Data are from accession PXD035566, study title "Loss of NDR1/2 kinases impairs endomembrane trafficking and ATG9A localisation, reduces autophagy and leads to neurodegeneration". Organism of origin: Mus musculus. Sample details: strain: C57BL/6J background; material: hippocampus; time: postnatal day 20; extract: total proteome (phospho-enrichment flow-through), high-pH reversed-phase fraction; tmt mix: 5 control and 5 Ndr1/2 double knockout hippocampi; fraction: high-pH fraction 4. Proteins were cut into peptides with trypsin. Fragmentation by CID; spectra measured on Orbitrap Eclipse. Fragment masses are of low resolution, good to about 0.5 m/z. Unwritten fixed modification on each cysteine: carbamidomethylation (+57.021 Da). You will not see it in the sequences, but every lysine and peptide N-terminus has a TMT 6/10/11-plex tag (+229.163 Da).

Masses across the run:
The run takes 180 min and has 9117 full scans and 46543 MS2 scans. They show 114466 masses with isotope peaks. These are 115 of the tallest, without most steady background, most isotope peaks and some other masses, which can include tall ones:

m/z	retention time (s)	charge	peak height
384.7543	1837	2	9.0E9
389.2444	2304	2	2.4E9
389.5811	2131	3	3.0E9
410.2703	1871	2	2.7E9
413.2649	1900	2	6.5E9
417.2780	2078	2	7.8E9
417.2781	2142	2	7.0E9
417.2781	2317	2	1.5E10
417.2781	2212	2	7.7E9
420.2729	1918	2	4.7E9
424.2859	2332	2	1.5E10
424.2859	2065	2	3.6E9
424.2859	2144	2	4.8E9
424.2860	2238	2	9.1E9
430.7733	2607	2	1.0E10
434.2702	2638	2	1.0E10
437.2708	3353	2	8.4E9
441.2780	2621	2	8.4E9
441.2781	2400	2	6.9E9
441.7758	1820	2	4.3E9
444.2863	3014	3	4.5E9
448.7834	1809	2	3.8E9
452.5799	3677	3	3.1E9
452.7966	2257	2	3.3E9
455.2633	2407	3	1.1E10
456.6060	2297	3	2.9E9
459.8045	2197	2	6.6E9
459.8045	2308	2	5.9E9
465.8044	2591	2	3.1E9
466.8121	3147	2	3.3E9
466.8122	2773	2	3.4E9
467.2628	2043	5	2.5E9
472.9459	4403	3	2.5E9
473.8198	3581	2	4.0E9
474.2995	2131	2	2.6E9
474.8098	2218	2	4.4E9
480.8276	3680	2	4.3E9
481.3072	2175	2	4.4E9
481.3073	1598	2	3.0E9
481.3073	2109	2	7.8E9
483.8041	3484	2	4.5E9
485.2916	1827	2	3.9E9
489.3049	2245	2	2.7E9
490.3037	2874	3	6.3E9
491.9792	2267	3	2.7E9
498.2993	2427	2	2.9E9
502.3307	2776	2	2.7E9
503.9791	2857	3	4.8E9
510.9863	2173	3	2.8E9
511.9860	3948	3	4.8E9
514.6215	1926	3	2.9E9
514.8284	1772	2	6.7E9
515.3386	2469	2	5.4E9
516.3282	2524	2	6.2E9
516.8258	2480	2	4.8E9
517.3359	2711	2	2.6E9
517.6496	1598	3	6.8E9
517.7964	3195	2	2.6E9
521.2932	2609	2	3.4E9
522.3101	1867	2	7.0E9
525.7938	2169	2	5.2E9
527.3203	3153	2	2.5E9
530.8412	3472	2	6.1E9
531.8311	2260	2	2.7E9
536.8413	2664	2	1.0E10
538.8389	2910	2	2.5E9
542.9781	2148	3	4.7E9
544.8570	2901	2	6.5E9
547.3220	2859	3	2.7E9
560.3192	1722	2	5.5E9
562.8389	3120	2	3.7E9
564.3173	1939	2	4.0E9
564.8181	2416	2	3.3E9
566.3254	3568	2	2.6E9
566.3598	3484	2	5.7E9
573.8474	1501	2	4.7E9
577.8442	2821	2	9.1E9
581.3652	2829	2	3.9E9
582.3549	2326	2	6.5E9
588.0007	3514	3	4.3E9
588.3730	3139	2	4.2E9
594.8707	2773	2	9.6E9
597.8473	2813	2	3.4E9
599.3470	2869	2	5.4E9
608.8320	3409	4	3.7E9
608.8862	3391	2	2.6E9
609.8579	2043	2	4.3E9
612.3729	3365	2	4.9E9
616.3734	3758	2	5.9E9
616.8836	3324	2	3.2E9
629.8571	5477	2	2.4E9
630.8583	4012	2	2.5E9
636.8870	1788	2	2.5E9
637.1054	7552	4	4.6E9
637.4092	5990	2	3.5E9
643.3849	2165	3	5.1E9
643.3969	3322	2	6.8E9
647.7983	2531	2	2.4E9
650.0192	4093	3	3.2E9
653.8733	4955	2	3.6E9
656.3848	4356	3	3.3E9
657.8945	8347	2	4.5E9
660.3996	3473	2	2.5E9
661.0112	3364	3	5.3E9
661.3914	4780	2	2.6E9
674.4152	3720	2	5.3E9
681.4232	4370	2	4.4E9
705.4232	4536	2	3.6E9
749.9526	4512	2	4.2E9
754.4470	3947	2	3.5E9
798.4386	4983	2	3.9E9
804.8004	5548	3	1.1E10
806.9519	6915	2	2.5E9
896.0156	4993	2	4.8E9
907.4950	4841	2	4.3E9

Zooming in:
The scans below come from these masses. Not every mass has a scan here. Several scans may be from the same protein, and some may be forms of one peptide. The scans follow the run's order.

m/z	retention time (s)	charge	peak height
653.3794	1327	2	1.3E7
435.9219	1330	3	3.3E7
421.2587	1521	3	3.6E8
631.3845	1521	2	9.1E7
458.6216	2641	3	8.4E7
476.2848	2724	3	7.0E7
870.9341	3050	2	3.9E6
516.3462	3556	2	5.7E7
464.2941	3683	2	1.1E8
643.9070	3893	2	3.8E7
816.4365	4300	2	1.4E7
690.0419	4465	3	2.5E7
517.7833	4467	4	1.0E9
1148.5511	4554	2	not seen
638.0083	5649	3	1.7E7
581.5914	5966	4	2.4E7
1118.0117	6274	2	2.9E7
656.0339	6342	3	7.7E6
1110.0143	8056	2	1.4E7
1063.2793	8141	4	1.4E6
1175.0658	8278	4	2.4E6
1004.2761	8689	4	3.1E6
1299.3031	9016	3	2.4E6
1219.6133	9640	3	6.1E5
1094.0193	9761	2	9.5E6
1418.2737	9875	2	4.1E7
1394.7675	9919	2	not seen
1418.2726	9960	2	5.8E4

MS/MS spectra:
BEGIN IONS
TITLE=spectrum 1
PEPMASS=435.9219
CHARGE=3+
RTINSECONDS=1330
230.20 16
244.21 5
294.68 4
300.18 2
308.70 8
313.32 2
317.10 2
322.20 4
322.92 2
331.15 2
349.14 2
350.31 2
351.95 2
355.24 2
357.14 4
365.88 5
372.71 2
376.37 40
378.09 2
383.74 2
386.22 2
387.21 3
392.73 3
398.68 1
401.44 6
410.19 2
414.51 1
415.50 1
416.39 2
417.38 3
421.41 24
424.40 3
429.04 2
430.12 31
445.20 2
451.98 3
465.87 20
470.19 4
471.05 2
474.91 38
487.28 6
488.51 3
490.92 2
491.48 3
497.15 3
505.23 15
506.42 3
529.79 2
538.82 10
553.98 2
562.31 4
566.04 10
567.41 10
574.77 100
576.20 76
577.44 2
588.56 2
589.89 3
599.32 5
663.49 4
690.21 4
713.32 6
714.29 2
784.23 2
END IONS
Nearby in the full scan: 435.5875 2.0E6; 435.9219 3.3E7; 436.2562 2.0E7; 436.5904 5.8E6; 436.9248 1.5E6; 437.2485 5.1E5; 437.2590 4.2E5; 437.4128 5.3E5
Putative peptide: TRENAEK [confident]
Peak identities:
* 376.37 = y1
* 505.23 = y2
* 576.20 = y3
* 690.21 = y4
* 331.15 = b1
* 308.70 = b3²⁺
* 465.87 = b6²⁺
* 430.12 = prec-H2O³⁺
* 506.42 = y2 13C

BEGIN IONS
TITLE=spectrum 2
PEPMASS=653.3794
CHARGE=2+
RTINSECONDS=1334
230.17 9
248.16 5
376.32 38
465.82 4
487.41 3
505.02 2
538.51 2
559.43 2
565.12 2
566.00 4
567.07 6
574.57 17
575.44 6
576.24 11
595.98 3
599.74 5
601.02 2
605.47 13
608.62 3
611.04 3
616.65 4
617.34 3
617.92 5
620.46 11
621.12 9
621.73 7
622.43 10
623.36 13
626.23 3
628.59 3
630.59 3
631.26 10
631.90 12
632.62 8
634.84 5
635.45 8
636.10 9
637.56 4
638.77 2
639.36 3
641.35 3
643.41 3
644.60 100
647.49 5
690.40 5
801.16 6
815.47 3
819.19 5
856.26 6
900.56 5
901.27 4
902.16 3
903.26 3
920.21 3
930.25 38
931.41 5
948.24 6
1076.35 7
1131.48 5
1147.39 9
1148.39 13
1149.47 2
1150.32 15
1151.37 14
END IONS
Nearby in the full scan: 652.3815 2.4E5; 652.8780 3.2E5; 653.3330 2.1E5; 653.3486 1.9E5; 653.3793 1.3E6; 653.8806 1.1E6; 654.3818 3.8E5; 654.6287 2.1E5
The same neutral mass as scan 1, at another charge and at about the same time. Shared peaks include that scan's y1, y2, y3 and y4.
Putative peptide: TRENAEK [fairly confident]
Peak identities:
* 376.32 = y1
* 505.02 = y2
* 576.24 = y3
* 690.40 = y4
* 819.19 = y5
* 930.25 = b6
* 644.60 = prec-H2O²⁺
* 931.41 = b6 13C

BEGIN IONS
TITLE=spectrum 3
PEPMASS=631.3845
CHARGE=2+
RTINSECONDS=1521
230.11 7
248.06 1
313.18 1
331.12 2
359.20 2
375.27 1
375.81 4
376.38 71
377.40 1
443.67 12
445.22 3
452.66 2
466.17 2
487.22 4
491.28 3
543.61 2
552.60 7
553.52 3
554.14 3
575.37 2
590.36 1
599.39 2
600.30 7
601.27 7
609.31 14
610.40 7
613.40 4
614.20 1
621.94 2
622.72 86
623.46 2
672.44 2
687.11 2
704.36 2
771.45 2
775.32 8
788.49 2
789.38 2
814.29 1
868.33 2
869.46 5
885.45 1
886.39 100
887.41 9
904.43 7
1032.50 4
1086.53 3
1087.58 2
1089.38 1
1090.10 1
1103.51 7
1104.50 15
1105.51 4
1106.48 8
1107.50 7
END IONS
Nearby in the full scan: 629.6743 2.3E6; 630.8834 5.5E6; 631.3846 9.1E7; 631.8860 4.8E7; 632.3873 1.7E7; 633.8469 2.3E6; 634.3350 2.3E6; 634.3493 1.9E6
Putative peptide: TRANVDK [confident]
Peak identities:
* 376.38 = y1
* 491.28 = y2
* 704.36 = y4
* 775.32 = y5
* 487.22 = b2
* 771.45 = b5
* 886.39 = b6
* 443.67 = b6²⁺
* 869.46 = b6-NH3
* 622.72 = prec-H2O²⁺
* 377.40 = y1 13C
* 887.41 = b6 13C

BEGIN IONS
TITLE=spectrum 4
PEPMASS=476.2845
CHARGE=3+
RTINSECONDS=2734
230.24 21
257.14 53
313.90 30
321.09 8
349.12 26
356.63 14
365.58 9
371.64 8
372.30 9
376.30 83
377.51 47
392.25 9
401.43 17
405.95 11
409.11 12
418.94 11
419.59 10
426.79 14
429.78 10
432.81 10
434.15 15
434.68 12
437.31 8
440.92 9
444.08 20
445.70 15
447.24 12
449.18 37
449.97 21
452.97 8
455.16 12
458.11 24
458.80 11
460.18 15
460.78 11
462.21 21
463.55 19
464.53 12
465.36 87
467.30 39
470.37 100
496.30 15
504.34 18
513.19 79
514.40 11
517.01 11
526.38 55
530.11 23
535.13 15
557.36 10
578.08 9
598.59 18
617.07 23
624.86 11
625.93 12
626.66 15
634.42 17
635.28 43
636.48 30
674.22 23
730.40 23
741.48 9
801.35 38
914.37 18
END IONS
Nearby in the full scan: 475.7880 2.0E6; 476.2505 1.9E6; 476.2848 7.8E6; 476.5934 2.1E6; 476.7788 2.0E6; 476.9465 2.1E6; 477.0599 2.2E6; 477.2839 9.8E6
Putative peptide: GQN(deam)SLALHK [fairly confident]; GQ(deam)NSLALHK [doubtful]
The site of the modification is ambiguous.
Peak identities, taking the likeliest candidate:
* 376.30 = y1
* 513.19 = y2
* 257.14 = y2²⁺
* 313.90 = y3²⁺
* 349.12 = y4²⁺
* 405.95 = y5²⁺
* 449.18 = y6²⁺
* 530.11 = b3
* 617.07 = b4
* 730.40 = b5
* 365.58 = b5²⁺
* 801.35 = b6
* 401.43 = b6²⁺
* 914.37 = b7
* 526.38 = b8²⁺
* 470.37 = prec-H2O³⁺

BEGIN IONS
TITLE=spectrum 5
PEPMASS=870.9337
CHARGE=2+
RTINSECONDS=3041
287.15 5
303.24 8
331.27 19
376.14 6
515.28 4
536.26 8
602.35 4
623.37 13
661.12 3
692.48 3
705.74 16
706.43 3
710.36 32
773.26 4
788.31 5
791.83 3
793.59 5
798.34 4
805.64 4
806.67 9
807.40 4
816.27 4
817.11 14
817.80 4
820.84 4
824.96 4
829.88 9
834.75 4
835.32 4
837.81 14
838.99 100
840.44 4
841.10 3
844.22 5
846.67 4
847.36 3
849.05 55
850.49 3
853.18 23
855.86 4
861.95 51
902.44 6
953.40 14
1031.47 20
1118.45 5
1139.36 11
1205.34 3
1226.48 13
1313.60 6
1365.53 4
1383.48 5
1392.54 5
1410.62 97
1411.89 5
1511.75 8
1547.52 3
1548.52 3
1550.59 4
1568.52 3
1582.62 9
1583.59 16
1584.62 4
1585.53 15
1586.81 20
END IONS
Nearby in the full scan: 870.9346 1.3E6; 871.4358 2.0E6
Putative peptide: TPSSWNESSCK [confident]
Peak identities:
* 376.14 = y1
* 536.26 = y2
* 623.37 = y3
* 710.36 = y4
* 953.40 = y6
* 1139.36 = y7
* 1226.48 = y8
* 1313.60 = y9
* 1410.62 = y10
* 705.74 = y10²⁺
* 331.27 = b1
* 515.28 = b3
* 602.35 = b4
* 788.31 = b5
* 902.44 = b6
* 1031.47 = b7
* 1118.45 = b8
* 1365.53 = b10
* 1392.54 = y10-H2O
* 303.24 = a1
* 861.95 = prec-H2O²⁺

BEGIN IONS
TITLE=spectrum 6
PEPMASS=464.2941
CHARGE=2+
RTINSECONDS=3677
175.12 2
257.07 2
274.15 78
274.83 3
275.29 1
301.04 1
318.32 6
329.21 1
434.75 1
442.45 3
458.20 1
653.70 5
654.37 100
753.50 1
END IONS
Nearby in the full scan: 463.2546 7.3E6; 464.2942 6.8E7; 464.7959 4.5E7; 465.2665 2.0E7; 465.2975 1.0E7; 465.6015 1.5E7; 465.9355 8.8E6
Putative peptide: unknown

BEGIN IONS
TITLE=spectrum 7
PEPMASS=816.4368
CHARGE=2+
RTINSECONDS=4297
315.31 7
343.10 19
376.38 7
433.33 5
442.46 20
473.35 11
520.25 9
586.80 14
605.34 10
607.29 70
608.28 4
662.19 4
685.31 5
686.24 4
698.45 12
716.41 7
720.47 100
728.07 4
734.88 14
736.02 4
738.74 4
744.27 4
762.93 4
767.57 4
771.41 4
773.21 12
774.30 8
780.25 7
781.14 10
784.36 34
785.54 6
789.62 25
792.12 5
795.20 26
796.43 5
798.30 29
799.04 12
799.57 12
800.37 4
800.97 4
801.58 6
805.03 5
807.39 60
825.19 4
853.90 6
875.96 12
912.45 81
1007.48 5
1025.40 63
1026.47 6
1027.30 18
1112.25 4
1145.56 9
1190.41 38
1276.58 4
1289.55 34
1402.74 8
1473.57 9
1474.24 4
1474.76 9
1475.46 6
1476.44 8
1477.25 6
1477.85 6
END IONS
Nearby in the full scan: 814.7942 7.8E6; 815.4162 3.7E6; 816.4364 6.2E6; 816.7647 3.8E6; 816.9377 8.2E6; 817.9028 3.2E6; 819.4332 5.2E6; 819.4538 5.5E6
Putative peptide: LVYDSW(diox)SSGK [fairly confident]
Peak identities:
* 376.38 = y1
* 433.33 = y2
* 520.25 = y3
* 607.29 = y4
* 825.19 = y5
* 912.45 = y6
* 1027.30 = y7
* 1190.41 = y8
* 1289.55 = y9
* 343.10 = b1
* 442.46 = b2
* 605.34 = b3
* 720.47 = b4
* 1025.40 = b6
* 586.80 = y8-H2O²⁺
* 1007.48 = b6-H2O
* 315.31 = a1
* 608.28 = y4 13C
* 1026.47 = b6 13C

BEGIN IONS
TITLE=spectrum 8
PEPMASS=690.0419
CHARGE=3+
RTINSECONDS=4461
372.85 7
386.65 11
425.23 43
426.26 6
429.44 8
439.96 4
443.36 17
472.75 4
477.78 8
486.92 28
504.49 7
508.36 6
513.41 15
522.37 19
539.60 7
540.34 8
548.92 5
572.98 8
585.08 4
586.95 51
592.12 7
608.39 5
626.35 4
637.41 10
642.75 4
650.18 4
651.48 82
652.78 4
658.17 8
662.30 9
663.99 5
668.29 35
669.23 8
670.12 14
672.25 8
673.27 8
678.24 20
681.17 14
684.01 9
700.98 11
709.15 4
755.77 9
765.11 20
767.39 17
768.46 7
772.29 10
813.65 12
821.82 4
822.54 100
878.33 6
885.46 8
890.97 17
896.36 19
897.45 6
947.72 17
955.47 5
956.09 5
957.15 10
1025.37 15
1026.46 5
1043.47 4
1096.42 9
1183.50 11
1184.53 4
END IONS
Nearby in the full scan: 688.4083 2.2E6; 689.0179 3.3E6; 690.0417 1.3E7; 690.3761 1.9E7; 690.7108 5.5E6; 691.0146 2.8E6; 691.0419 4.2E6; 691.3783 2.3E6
Putative peptide: RAPAFLSAEEVQDHLR [confident]
Peak identities:
* 425.23 = y3
* 668.29 = y5
* 767.39 = y6
* 896.36 = y7
* 1025.37 = y8
* 1096.42 = y9
* 548.92 = y9²⁺
* 1183.50 = y10
* 772.29 = b5
* 386.65 = b5²⁺
* 885.46 = b6
* 443.36 = b6²⁺
* 486.92 = b7²⁺
* 1043.47 = b8
* 522.37 = b8²⁺
* 586.95 = b9²⁺
* 651.48 = b10²⁺
* 700.98 = b11²⁺
* 765.11 = b12²⁺
* 822.54 = b13²⁺
* 890.97 = b14²⁺
* 947.72 = b15²⁺
* 878.33 = y7-H2O
* 608.39 = b4-NH3
* 955.47 = b7-NH3
* 513.41 = y8²⁺ or b8-H2O²⁺
* 540.34 = y4 or y9-NH3²⁺
* 684.01 = prec-H2O³⁺
* 426.26 = y3 13C
* 669.23 = y5 13C
* 768.46 = y6 13C
* 897.45 = y7 13C
* 1026.46 = y8 13C
* 1184.53 = y10 13C

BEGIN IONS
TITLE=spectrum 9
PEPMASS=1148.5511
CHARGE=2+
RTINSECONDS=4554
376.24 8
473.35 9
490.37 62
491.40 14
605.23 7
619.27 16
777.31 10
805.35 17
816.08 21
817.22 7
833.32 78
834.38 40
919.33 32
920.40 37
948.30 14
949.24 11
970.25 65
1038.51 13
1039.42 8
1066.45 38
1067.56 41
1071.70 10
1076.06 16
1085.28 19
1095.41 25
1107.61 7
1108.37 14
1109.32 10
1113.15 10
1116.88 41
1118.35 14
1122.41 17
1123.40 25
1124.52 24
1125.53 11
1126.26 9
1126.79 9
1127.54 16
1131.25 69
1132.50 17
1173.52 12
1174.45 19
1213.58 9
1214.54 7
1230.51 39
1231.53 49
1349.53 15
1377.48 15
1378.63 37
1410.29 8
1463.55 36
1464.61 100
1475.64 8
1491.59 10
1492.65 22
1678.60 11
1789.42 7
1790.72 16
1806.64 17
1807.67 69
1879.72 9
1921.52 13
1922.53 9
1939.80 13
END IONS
Putative peptide: STGGSWNFGPQDNNDNK [confident]
Peak identities:
* 376.24 = y1
* 490.37 = y2
* 605.23 = y3
* 833.32 = y5
* 948.30 = y6
* 1173.52 = y8
* 1230.51 = y9
* 1377.48 = y10
* 1491.59 = y11
* 619.27 = b5
* 805.35 = b6
* 919.33 = b7
* 1066.45 = b8
* 1123.40 = b9
* 1463.55 = b12
* 1806.64 = b15
* 777.31 = a6
* 1095.41 = a9
* 491.40 = y2 13C
* 834.38 = y5 13C

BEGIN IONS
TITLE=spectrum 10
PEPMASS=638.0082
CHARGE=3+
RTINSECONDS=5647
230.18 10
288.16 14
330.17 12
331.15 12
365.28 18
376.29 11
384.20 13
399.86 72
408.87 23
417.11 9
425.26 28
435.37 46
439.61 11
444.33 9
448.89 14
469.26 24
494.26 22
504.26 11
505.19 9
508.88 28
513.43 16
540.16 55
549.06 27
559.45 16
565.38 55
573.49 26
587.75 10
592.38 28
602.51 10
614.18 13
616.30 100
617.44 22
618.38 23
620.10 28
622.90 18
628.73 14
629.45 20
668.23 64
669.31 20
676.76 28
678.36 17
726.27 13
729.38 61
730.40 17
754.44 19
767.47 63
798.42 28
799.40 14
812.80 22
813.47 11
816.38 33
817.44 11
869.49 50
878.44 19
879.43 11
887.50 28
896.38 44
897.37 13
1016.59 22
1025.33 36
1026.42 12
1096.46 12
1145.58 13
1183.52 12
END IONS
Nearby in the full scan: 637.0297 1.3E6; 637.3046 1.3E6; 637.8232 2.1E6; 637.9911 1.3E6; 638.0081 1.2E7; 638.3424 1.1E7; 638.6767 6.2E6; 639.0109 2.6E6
Relative to scan 8, the neutral mass is about 156.10 Da lighter. Shared peaks include scan 8's y3, y5, y6, y7, y8, y9, y9²⁺ and y10. Shifted by that mass, divided by the ion's charge: that scan's b5 to 616.30 (b4 here), b6 to 729.38 (b5 here), b8 to 887.50 (b7 here), b8²⁺ to 444.33 (b7²⁺ here), b9²⁺ to 508.88 (b8²⁺ here).
Putative peptide: APAFLSAEEVQDHLR [confident]
Peak identities:
* 288.16 = y2
* 425.26 = y3
* 540.16 = y4
* 668.23 = y5
* 767.47 = y6
* 384.20 = y6²⁺
* 896.38 = y7
* 448.89 = y7²⁺
* 1025.33 = y8
* 513.43 = y8²⁺
* 1096.46 = y9
* 549.06 = y9²⁺
* 1183.52 = y10
* 592.38 = y10²⁺
* 469.26 = b3
* 616.30 = b4
* 729.38 = b5
* 816.38 = b6
* 887.50 = b7
* 444.33 = b7²⁺
* 1016.59 = b8
* 508.88 = b8²⁺
* 1145.58 = b9
* 573.49 = b9²⁺
* 622.90 = b10²⁺
* 812.80 = b13²⁺
* 869.49 = b14²⁺
* 798.42 = b6-H2O
* 435.37 = b7-H2O²⁺
* 617.44 = b4 13C
* 669.31 = y5 13C
* 730.40 = b5 13C
* 799.40 = b6-H2O 13C
* 817.44 = b6 13C
* 897.37 = y7 13C
* 1026.42 = y8 13C

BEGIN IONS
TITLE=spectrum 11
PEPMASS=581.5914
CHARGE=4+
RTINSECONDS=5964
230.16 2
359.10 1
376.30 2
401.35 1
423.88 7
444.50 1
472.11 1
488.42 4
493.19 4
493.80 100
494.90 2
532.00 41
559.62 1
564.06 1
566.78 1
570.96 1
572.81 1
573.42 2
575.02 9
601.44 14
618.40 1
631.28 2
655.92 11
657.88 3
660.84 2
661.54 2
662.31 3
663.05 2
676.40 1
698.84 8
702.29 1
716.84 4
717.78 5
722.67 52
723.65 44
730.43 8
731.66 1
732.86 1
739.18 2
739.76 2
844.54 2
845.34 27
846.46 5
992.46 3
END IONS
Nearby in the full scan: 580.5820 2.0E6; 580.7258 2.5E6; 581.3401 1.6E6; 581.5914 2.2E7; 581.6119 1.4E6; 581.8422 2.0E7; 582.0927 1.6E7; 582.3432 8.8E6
Putative peptide: ELEEDFIRSELKK [confident]
Peak identities:
* 423.88 = y3²⁺
* 493.80 = y8³⁺
* 575.02 = y10³⁺
* 655.92 = y12³⁺
* 601.44 = b3
* 730.43 = b4
* 845.34 = b5
* 992.46 = b6
* 532.00 = y5²⁺ or y9³⁺

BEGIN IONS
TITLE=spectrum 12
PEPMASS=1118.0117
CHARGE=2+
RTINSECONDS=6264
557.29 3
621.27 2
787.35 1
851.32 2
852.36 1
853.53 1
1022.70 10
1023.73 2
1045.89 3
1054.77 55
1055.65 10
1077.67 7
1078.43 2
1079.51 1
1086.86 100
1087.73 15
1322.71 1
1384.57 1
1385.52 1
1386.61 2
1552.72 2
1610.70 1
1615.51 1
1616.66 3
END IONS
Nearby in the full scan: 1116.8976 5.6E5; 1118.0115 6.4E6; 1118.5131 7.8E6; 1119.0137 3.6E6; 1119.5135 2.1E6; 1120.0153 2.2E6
Putative peptide: M(ox)EDTEPFSAELLSAM(diox)MR [doubtful]; M(ox)EDTEPFSAELLSAMM(diox)R [doubtful]
The site of the modification is ambiguous.
Peak identities, taking the likeliest candidate:
* 621.27 = b3
* 851.32 = b5
* 1077.67 = b7-H2O
* 852.36 = b5 13C

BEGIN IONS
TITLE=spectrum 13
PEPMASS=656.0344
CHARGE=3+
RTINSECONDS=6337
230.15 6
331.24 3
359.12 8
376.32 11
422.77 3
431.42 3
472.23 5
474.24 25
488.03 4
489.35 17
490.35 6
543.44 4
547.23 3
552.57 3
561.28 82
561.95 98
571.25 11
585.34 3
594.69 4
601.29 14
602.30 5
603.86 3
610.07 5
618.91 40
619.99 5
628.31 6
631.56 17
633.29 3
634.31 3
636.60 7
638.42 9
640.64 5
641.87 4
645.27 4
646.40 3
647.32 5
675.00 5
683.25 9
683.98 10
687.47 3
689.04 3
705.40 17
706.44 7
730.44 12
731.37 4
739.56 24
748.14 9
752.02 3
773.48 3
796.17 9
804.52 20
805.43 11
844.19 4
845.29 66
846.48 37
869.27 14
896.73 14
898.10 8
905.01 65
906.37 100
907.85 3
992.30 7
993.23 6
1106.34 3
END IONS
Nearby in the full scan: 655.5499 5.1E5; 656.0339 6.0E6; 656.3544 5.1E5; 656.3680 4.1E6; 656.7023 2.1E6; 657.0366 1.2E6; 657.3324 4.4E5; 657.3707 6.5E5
Putative peptide: ELEEDFIRSELK [confident]
Peak identities:
* 376.32 = y1
* 489.35 = y2
* 705.40 = y4
* 561.28 = y7²⁺
* 618.91 = y8²⁺
* 683.25 = y9²⁺
* 748.14 = y10²⁺
* 804.52 = y11²⁺
* 359.12 = b1
* 472.23 = b2
* 601.29 = b3
* 845.29 = b5
* 631.56 = b8²⁺
* 739.56 = b10²⁺
* 796.17 = b11²⁺
* 687.47 = y4-H2O
* 331.24 = a1
* 730.44 = b4 or b10-H2O²⁺
* 490.35 = y2 13C
* 602.30 = b3 13C
* 706.44 = y4 13C
* 846.48 = b5 13C

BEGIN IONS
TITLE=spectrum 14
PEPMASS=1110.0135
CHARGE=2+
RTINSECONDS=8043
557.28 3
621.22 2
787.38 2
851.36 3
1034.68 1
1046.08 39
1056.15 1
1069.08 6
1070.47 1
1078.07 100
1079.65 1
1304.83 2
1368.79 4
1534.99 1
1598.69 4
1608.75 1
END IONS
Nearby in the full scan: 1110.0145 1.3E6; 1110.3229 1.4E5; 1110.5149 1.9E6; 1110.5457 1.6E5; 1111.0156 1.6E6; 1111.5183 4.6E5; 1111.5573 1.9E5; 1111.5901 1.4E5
Putative peptide: M(ox)EDTEPFSAELLSAM(ox)MR [doubtful]; M(ox)EDTEPFSAELLSAMM(ox)R [doubtful]
The site of the modification is ambiguous.
Peak identities, taking the likeliest candidate:
* 1368.79 = y12
* 1598.69 = y14
* 621.22 = b3
* 851.36 = b5
* 1608.75 = b12

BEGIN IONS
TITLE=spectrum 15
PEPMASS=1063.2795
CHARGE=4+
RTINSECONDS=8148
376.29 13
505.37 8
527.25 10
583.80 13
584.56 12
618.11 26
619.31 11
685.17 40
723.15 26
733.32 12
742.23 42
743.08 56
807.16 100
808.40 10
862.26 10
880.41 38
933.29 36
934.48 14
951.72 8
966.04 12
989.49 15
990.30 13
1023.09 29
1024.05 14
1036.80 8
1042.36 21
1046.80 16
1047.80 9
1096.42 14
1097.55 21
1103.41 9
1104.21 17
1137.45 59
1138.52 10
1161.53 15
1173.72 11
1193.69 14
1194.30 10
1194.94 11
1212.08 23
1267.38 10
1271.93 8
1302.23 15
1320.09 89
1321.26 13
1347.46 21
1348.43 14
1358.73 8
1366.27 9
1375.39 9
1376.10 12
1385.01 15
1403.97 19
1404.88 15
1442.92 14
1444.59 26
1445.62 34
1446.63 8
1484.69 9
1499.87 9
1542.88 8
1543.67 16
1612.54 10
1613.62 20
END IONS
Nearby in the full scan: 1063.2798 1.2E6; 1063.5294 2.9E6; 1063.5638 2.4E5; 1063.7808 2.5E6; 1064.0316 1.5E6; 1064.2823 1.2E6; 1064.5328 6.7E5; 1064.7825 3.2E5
Putative peptide: PTRSPSVVISDDEPGYDLDLFCIPNHYAEDLEK [confident]
Peak identities:
* 376.29 = y1
* 505.37 = y2
* 618.11 = y3
* 733.32 = y4
* 862.26 = y5
* 933.29 = y6
* 1096.42 = y7
* 1347.46 = y9
* 1444.59 = y10
* 989.49 = y14²⁺
* 1103.41 = y16²⁺
* 1320.09 = y20²⁺
* 880.41 = y20³⁺
* 1542.88 = y24²⁺
* 527.25 = b8²⁺
* 583.80 = b9²⁺
* 685.17 = b11²⁺
* 742.23 = b12²⁺
* 1612.54 = b13
* 807.16 = b13²⁺
* 1023.09 = b17²⁺
* 1137.45 = b19²⁺
* 1193.69 = b20²⁺
* 1267.38 = b21²⁺
* 1403.97 = b23²⁺
* 1161.53 = y28³⁺ or y17²⁺
* 619.31 = y3 13C
* 934.48 = y6 13C
* 1348.43 = y9 13C

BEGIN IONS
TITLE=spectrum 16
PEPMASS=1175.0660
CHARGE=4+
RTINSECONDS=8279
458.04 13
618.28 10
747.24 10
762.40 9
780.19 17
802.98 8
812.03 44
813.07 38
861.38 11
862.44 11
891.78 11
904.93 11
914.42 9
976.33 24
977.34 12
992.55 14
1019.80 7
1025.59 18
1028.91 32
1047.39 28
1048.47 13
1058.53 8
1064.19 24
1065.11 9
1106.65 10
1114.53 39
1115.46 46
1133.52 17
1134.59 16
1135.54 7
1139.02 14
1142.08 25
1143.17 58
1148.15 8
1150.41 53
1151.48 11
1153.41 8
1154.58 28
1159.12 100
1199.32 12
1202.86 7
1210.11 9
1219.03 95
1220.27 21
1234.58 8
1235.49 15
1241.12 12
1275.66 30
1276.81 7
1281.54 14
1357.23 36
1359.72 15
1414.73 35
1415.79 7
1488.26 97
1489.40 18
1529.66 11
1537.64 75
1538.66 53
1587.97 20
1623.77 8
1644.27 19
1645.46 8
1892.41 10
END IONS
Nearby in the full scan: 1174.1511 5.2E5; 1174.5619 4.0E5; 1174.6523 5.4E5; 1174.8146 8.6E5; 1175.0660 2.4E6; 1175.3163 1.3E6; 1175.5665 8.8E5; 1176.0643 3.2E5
Putative peptide: EMQENDASM(ox)QNVVFDYLHATAFQ(deam)GTPLAQAVEGPSENVRR via the M+1 peak [tentative]; EMQENDASM(ox)QNVVFDYLHATAFQGTPLAQAVEGPSENVRR via the M+2 peak [doubtful]; EMQENDASM(ox)QNVVFDYLHATAFQGTPLAQ(deam)AVEGPSENVRR via the M+1 peak [doubtful]; EMQENDASM(ox)QNVVFDYLHATAFQGTPLAQAVEGPSEN(deam)VRR via the M+1 peak [doubtful]
The 1 Da shift has two readings: isotope or deamidation.
Peak identities, taking the likeliest candidate:
* 914.42 = y8
* 458.04 = y8²⁺
* 1028.91 = y19²⁺
* 1115.46 = y21²⁺
* 1150.41 = y22²⁺
* 1219.03 = y23²⁺
* 1275.66 = y24²⁺
* 1357.23 = y25²⁺
* 1414.73 = y26²⁺
* 1488.26 = y27²⁺
* 1644.27 = y30²⁺
* 1241.12 = y34³⁺
* 618.28 = b3
* 747.24 = b4
* 861.38 = b5
* 976.33 = b6
* 1047.39 = b7
* 1281.54 = b9
* 1199.32 = b18²⁺
* 1234.58 = b19²⁺
* 1210.11 = y23-H2O²⁺
* 812.03 = y15²⁺ or b12²⁺
* 992.55 = y27³⁺ or b15²⁺
* 1025.59 = y9-H2O or y28³⁺
* 1537.64 = b25²⁺ or y28²⁺
* 977.34 = b6 13C
* 1048.47 = b7 13C

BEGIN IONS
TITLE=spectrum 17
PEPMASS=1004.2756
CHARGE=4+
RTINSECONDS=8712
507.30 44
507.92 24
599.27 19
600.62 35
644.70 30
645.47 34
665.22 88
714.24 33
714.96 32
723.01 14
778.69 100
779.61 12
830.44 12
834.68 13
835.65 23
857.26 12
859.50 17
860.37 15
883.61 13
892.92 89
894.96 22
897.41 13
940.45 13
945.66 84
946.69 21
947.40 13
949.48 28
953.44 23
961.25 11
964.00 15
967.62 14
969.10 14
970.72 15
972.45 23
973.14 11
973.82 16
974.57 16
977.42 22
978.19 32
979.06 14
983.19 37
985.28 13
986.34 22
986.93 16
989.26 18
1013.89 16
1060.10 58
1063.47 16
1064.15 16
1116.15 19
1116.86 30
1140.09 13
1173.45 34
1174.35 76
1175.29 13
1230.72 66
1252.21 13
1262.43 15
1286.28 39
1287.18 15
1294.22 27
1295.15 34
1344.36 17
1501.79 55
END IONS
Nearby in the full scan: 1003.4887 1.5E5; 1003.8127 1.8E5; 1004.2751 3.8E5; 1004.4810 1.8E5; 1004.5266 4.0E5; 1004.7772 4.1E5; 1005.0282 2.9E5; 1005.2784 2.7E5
Putative peptide: KVVLDGEEVQIDILDTAGQEDYAAIRDNYFR [confident]
Peak identities:
* 599.27 = y4
* 714.24 = y5
* 859.50 = y14²⁺
* 894.96 = y15²⁺
* 945.66 = y16²⁺
* 1116.15 = y19²⁺
* 1173.45 = y20²⁺
* 1294.22 = y22²⁺
* 507.30 = b5²⁺
* 600.62 = b7²⁺
* 665.22 = b8²⁺
* 778.69 = b10²⁺
* 892.92 = b12²⁺
* 1063.47 = b15²⁺

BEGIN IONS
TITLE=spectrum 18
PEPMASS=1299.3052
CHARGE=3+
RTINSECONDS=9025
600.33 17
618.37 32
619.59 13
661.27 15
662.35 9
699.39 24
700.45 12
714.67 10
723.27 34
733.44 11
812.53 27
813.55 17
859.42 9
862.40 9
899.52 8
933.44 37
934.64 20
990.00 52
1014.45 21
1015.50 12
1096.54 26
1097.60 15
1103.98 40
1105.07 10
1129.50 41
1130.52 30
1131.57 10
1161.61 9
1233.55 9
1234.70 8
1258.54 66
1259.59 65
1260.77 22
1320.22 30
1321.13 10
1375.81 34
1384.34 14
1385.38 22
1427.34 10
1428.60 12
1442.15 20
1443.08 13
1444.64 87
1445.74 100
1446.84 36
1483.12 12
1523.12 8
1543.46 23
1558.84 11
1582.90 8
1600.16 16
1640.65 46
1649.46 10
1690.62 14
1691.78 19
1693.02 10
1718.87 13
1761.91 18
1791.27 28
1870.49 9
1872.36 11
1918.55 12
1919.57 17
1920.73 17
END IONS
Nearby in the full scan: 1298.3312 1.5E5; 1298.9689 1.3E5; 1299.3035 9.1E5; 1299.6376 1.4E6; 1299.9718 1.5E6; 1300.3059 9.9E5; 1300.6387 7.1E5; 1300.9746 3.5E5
Compared with scan 15, this peptide measures about 354.20 Da lighter. Shared peaks include that scan's y3, y4, y5, y6, y7 and y10. Moved by the same mass: scan 15's b13 to 1258.54 (b10 here).
Putative peptide: SPSVVISDDEPGYDLDLFCIPNHYAEDLEK [confident]
Peak identities:
* 618.37 = y3
* 733.44 = y4
* 862.40 = y5
* 933.44 = y6
* 1096.54 = y7
* 1233.55 = y8
* 1444.64 = y10
* 723.27 = y10²⁺
* 859.42 = y12²⁺
* 1103.98 = y16²⁺
* 1384.34 = y21²⁺
* 1442.15 = y22²⁺
* 600.33 = b4
* 699.39 = b5
* 812.53 = b6
* 899.52 = b7
* 1014.45 = b8
* 1129.50 = b9
* 1258.54 = b10
* 1690.62 = b14
* 700.45 = b5 13C
* 813.55 = b6 13C
* 934.64 = y6 13C
* 1015.50 = b8 13C
* 1097.60 = y7 13C
* 1130.52 = b9 13C
* 1234.70 = y8 13C
* 1259.59 = b10 13C

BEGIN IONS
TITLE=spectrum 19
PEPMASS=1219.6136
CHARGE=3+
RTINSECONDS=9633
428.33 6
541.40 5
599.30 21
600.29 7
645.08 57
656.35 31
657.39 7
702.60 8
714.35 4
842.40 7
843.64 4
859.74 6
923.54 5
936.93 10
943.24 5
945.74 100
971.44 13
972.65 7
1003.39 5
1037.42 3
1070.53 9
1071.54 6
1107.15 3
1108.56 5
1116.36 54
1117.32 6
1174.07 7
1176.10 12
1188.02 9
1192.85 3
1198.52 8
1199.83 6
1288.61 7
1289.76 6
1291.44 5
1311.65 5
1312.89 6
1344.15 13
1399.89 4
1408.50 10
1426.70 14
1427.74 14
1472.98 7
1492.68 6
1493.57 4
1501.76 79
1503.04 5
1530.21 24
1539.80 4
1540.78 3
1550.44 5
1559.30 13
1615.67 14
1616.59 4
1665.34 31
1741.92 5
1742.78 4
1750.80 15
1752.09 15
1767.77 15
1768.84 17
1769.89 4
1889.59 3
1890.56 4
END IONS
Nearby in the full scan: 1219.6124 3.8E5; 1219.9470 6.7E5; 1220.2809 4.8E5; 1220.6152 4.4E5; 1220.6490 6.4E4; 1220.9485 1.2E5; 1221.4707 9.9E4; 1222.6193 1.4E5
Relative to scan 17, the neutral mass is about 357.25 Da lighter. Shared peaks include that scan's y4, y5, y16²⁺ and y19²⁺.
Putative peptide: VVLDGEEVQIDILDTAGQEDYAAIRDNYFR [confident]
Peak identities:
* 599.30 = y4
* 714.35 = y5
* 1288.61 = y10
* 645.08 = y10²⁺
* 945.74 = y16²⁺
* 1003.39 = y17²⁺
* 1116.36 = y19²⁺
* 1344.15 = y23²⁺
* 1408.50 = y24²⁺
* 1615.67 = y28²⁺
* 428.33 = b2
* 541.40 = b3
* 656.35 = b4
* 842.40 = b6
* 971.44 = b7
* 1070.53 = b8
* 1198.52 = b9
* 1311.65 = b10
* 1426.70 = b11
* 1539.80 = b12
* 1767.77 = b14
* 1530.21 = b26²⁺
* 1741.92 = b29²⁺
* 1037.42 = y8-NH3
* 1108.56 = y9-NH3
* 1107.15 = y19-H2O²⁺
* 1750.80 = b14-NH3
* 1176.10 = b20-H2O²⁺
* 936.93 = y16-NH3²⁺ or y16-H2O²⁺
* 600.29 = y4 13C
* 657.39 = b4 13C
* 1071.54 = b8 13C
* 1289.76 = y10 13C
* 1427.74 = b11 13C
* 1540.78 = b12 13C
* 1768.84 = b14 13C

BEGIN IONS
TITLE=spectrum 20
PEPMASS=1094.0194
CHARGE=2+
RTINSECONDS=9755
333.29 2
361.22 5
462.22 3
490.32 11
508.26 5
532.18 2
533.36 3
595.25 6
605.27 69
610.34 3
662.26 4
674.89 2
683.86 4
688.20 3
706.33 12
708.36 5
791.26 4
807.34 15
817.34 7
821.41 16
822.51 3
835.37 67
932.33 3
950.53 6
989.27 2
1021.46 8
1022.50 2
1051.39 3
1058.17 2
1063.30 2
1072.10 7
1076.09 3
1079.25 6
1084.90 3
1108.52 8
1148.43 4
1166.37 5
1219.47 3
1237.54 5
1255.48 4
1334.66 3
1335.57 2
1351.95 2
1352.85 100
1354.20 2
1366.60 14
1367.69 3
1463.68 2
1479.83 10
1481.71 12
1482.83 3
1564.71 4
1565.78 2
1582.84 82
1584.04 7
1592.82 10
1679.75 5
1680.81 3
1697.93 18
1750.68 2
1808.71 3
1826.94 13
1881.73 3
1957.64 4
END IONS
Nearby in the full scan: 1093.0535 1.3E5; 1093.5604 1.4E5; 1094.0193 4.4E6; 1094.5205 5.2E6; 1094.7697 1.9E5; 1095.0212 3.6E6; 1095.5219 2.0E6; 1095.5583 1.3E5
Putative peptide: MEDTEPFSAELLSAMMR [confident]
Peak identities:
* 508.26 = y4
* 595.25 = y5
* 708.36 = y6
* 821.41 = y7
* 950.53 = y8
* 1021.46 = y9
* 1108.52 = y10
* 1255.48 = y11
* 1352.85 = y12
* 1481.71 = y13
* 1582.84 = y14
* 1697.93 = y15
* 1826.94 = y16
* 361.22 = b1
* 490.32 = b2
* 605.27 = b3
* 706.33 = b4
* 835.37 = b5
* 932.33 = b6
* 1237.54 = b9
* 1366.60 = b10
* 1479.83 = b11
* 1592.82 = b12
* 1334.66 = y12-H2O
* 1463.68 = y13-H2O
* 1564.71 = y14-H2O
* 688.20 = b4-H2O
* 817.34 = b5-H2O
* 1148.43 = b8-H2O
* 1219.47 = b9-H2O
* 333.29 = a1
* 462.22 = a2
* 807.34 = a5
* 822.51 = y7 13C
* 1022.50 = y9 13C
* 1367.69 = b10 13C
* 1482.83 = y13 13C
* 1584.04 = y14 13C

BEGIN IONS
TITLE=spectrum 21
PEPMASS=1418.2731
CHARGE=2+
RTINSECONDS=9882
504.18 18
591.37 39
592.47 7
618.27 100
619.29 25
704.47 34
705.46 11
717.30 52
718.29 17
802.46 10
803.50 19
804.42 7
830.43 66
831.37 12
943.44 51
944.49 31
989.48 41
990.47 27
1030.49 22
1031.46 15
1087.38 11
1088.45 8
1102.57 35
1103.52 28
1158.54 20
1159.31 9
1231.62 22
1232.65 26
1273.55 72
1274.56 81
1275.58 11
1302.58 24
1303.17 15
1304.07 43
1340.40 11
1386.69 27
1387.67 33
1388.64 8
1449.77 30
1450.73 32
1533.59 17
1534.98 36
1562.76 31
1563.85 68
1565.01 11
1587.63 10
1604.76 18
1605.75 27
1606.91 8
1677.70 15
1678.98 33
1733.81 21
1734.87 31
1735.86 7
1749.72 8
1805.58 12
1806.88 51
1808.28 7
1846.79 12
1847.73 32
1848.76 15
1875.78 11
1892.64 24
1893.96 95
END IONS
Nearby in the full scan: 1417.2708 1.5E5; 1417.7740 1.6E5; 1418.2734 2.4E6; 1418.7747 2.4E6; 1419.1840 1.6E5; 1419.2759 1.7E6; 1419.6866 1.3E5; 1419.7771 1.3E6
Putative peptide: ESGDVLLSGADIFAELGEVISGAK [confident]
Peak identities:
* 504.18 = y3
* 591.37 = y4
* 704.47 = y5
* 803.50 = y6
* 989.48 = y8
* 1102.57 = y9
* 1231.62 = y10
* 1302.58 = y11
* 1449.77 = y12
* 1562.76 = y13
* 618.27 = b4
* 717.30 = b5
* 830.43 = b6
* 943.44 = b7
* 1030.49 = b8
* 1087.38 = b9
* 1158.54 = b10
* 1273.55 = b11
* 1386.69 = b12
* 1533.59 = b13
* 1604.76 = b14
* 1733.81 = b15
* 1846.79 = b16
* 802.46 = a6
* 592.47 = y4 13C
* 619.29 = b4 13C
* 705.46 = y5 13C
* 718.29 = b5 13C
* 804.42 = y6 13C
* 831.37 = b6 13C
* 944.49 = b7 13C
* 990.47 = y8 13C
* 1031.46 = b8 13C
* 1088.45 = b9 13C
* 1103.52 = y9 13C
* 1450.73 = y12 13C

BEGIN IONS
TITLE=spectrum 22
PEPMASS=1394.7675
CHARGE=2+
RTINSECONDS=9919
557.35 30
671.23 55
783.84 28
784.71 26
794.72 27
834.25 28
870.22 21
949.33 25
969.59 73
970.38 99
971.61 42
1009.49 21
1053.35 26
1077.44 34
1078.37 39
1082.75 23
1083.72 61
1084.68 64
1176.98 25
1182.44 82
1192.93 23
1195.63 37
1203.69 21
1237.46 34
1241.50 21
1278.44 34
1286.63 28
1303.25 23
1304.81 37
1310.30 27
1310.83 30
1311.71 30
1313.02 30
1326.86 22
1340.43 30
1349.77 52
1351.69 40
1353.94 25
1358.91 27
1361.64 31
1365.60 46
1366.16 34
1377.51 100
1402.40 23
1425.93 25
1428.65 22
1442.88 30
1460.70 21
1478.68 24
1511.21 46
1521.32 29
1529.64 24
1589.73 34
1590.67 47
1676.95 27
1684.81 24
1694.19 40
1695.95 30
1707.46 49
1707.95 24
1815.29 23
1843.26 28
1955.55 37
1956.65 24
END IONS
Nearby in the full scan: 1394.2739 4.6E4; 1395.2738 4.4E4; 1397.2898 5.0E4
Putative peptide: VVELLADIVQNSSLEDSQ(deam)IEK [tentative]
Peak identities:
* 834.25 = y5
* 949.33 = y6
* 1078.37 = y7
* 1278.44 = y9
* 1365.60 = y10
* 557.35 = b3
* 969.59 = b7
* 1082.75 = b8

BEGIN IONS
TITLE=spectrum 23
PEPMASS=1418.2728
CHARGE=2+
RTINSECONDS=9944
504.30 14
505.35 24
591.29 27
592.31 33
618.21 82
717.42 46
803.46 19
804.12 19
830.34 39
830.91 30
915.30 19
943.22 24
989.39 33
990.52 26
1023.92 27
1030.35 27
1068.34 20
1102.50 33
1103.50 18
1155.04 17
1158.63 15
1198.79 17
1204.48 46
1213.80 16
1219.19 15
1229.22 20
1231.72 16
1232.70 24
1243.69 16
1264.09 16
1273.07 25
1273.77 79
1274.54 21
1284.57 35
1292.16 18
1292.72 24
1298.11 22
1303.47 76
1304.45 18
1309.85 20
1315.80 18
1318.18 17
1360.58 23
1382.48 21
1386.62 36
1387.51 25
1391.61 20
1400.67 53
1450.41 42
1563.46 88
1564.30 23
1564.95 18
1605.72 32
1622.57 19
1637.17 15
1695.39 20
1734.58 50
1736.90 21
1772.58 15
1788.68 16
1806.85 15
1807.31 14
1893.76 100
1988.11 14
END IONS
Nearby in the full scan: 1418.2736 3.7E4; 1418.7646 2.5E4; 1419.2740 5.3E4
Same precursor as scan 21. Recurring here: that scan's b11, b12, y3, y4, y6, y8, y9 and y10.
Putative peptide: ESGDVLLSGADIFAELGEVISGAK [confident]
Peak identities:
* 504.30 = y3
* 591.29 = y4
* 803.46 = y6
* 989.39 = y8
* 1102.50 = y9
* 1231.72 = y10
* 618.21 = b4
* 717.42 = b5
* 830.34 = b6
* 943.22 = b7
* 1030.35 = b8
* 1158.63 = b10
* 1273.77 = b11
* 1386.62 = b12
* 915.30 = a7 or y7-NH3
* 990.52 = y8 13C
* 1103.50 = y9 13C
* 1387.51 = b12 13C

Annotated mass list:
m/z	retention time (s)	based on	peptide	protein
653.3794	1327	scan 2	TRENAEK	Crym
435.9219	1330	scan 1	TRENAEK	Crym
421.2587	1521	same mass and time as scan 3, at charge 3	TRANVDK	Rala (or a close relative)
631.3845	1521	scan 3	TRANVDK	Rala (or a close relative)
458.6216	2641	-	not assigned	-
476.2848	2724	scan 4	GQN(deam)SLALHK (site uncertain)	Rala
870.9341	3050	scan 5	TPSSWNESSCK	Tnrc6b
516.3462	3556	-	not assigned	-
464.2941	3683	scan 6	not assigned	-
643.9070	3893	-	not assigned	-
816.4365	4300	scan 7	LVYDSW(diox)SSGK	Crym
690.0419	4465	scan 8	RAPAFLSAEEVQDHLR	Crym
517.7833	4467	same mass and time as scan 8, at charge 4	RAPAFLSAEEVQDHLR	Crym
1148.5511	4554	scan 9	STGGSWNFGPQDNNDNK	Tnrc6b
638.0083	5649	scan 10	APAFLSAEEVQDHLR	Crym
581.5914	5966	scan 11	ELEEDFIRSELKK	Cotl1
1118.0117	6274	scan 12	M(ox)EDTEPFSAELLSAM(diox)MR (only a guess)	Gnao1, if the peptide is right
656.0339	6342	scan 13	ELEEDFIRSELK	Cotl1
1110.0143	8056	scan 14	M(ox)EDTEPFSAELLSAM(ox)MR (only a guess)	Gnao1, if the peptide is right
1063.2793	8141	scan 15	PTRSPSVVISDDEPGYDLDLFCIPNHYAEDLEK	Hprt1
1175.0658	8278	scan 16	EMQENDASM(ox)QNVVFDYLHATAFQ(deam)GTPLAQAVEGPSENVRR via the M+1 peak (uncertain)	Uqcrc1
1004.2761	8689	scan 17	KVVLDGEEVQIDILDTAGQEDYAAIRDNYFR	Rala (or a close relative)
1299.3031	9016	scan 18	SPSVVISDDEPGYDLDLFCIPNHYAEDLEK	Hprt1
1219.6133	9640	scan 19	VVLDGEEVQIDILDTAGQEDYAAIRDNYFR	Rala (or a close relative)
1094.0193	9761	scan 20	MEDTEPFSAELLSAMMR	Gnao1
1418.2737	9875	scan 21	ESGDVLLSGADIFAELGEVISGAK	Crym
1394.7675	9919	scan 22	VVELLADIVQNSSLEDSQ(deam)IEK (only a guess)	Uqcrc1, if the peptide is right
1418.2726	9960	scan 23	ESGDVLLSGADIFAELGEVISGAK	Crym

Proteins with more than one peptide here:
- Scans 1, 2, 7, 8, 10, 21 and 23: 5 peptides of Ketimine reductase mu-crystallin (Crym, O54983). These scans cover residues 3-18, 169-175, 256-279 and 304-313 of its 313 residues.
- Scans 3, 4, 17 and 19: 4 peptides of Ras-related protein Ral-A (Rala, P63321). These scans cover residues 8-16, 54-84 and 160-166 of its 206 residues. 3 of the peptides could also come from a close relative.
- Scans 5 and 9: 2 peptides of Trinucleotide repeat-containing gene 6B protein (Tnrc6b, Q8BKI2). These scans cover residues 516-532 and 755-765 of its 1810 residues.
- Scans 11 and 13: 2 peptides of Coactosin-like protein (Cotl1, Q9CQI6). These scans cover residues 119-131 of its 142 residues.
- Scans 15 and 18: 2 peptides of Hypoxanthine-guanine phosphoribosyltransferase (Hprt1, P00493). These scans cover residues 2-34 of its 218 residues.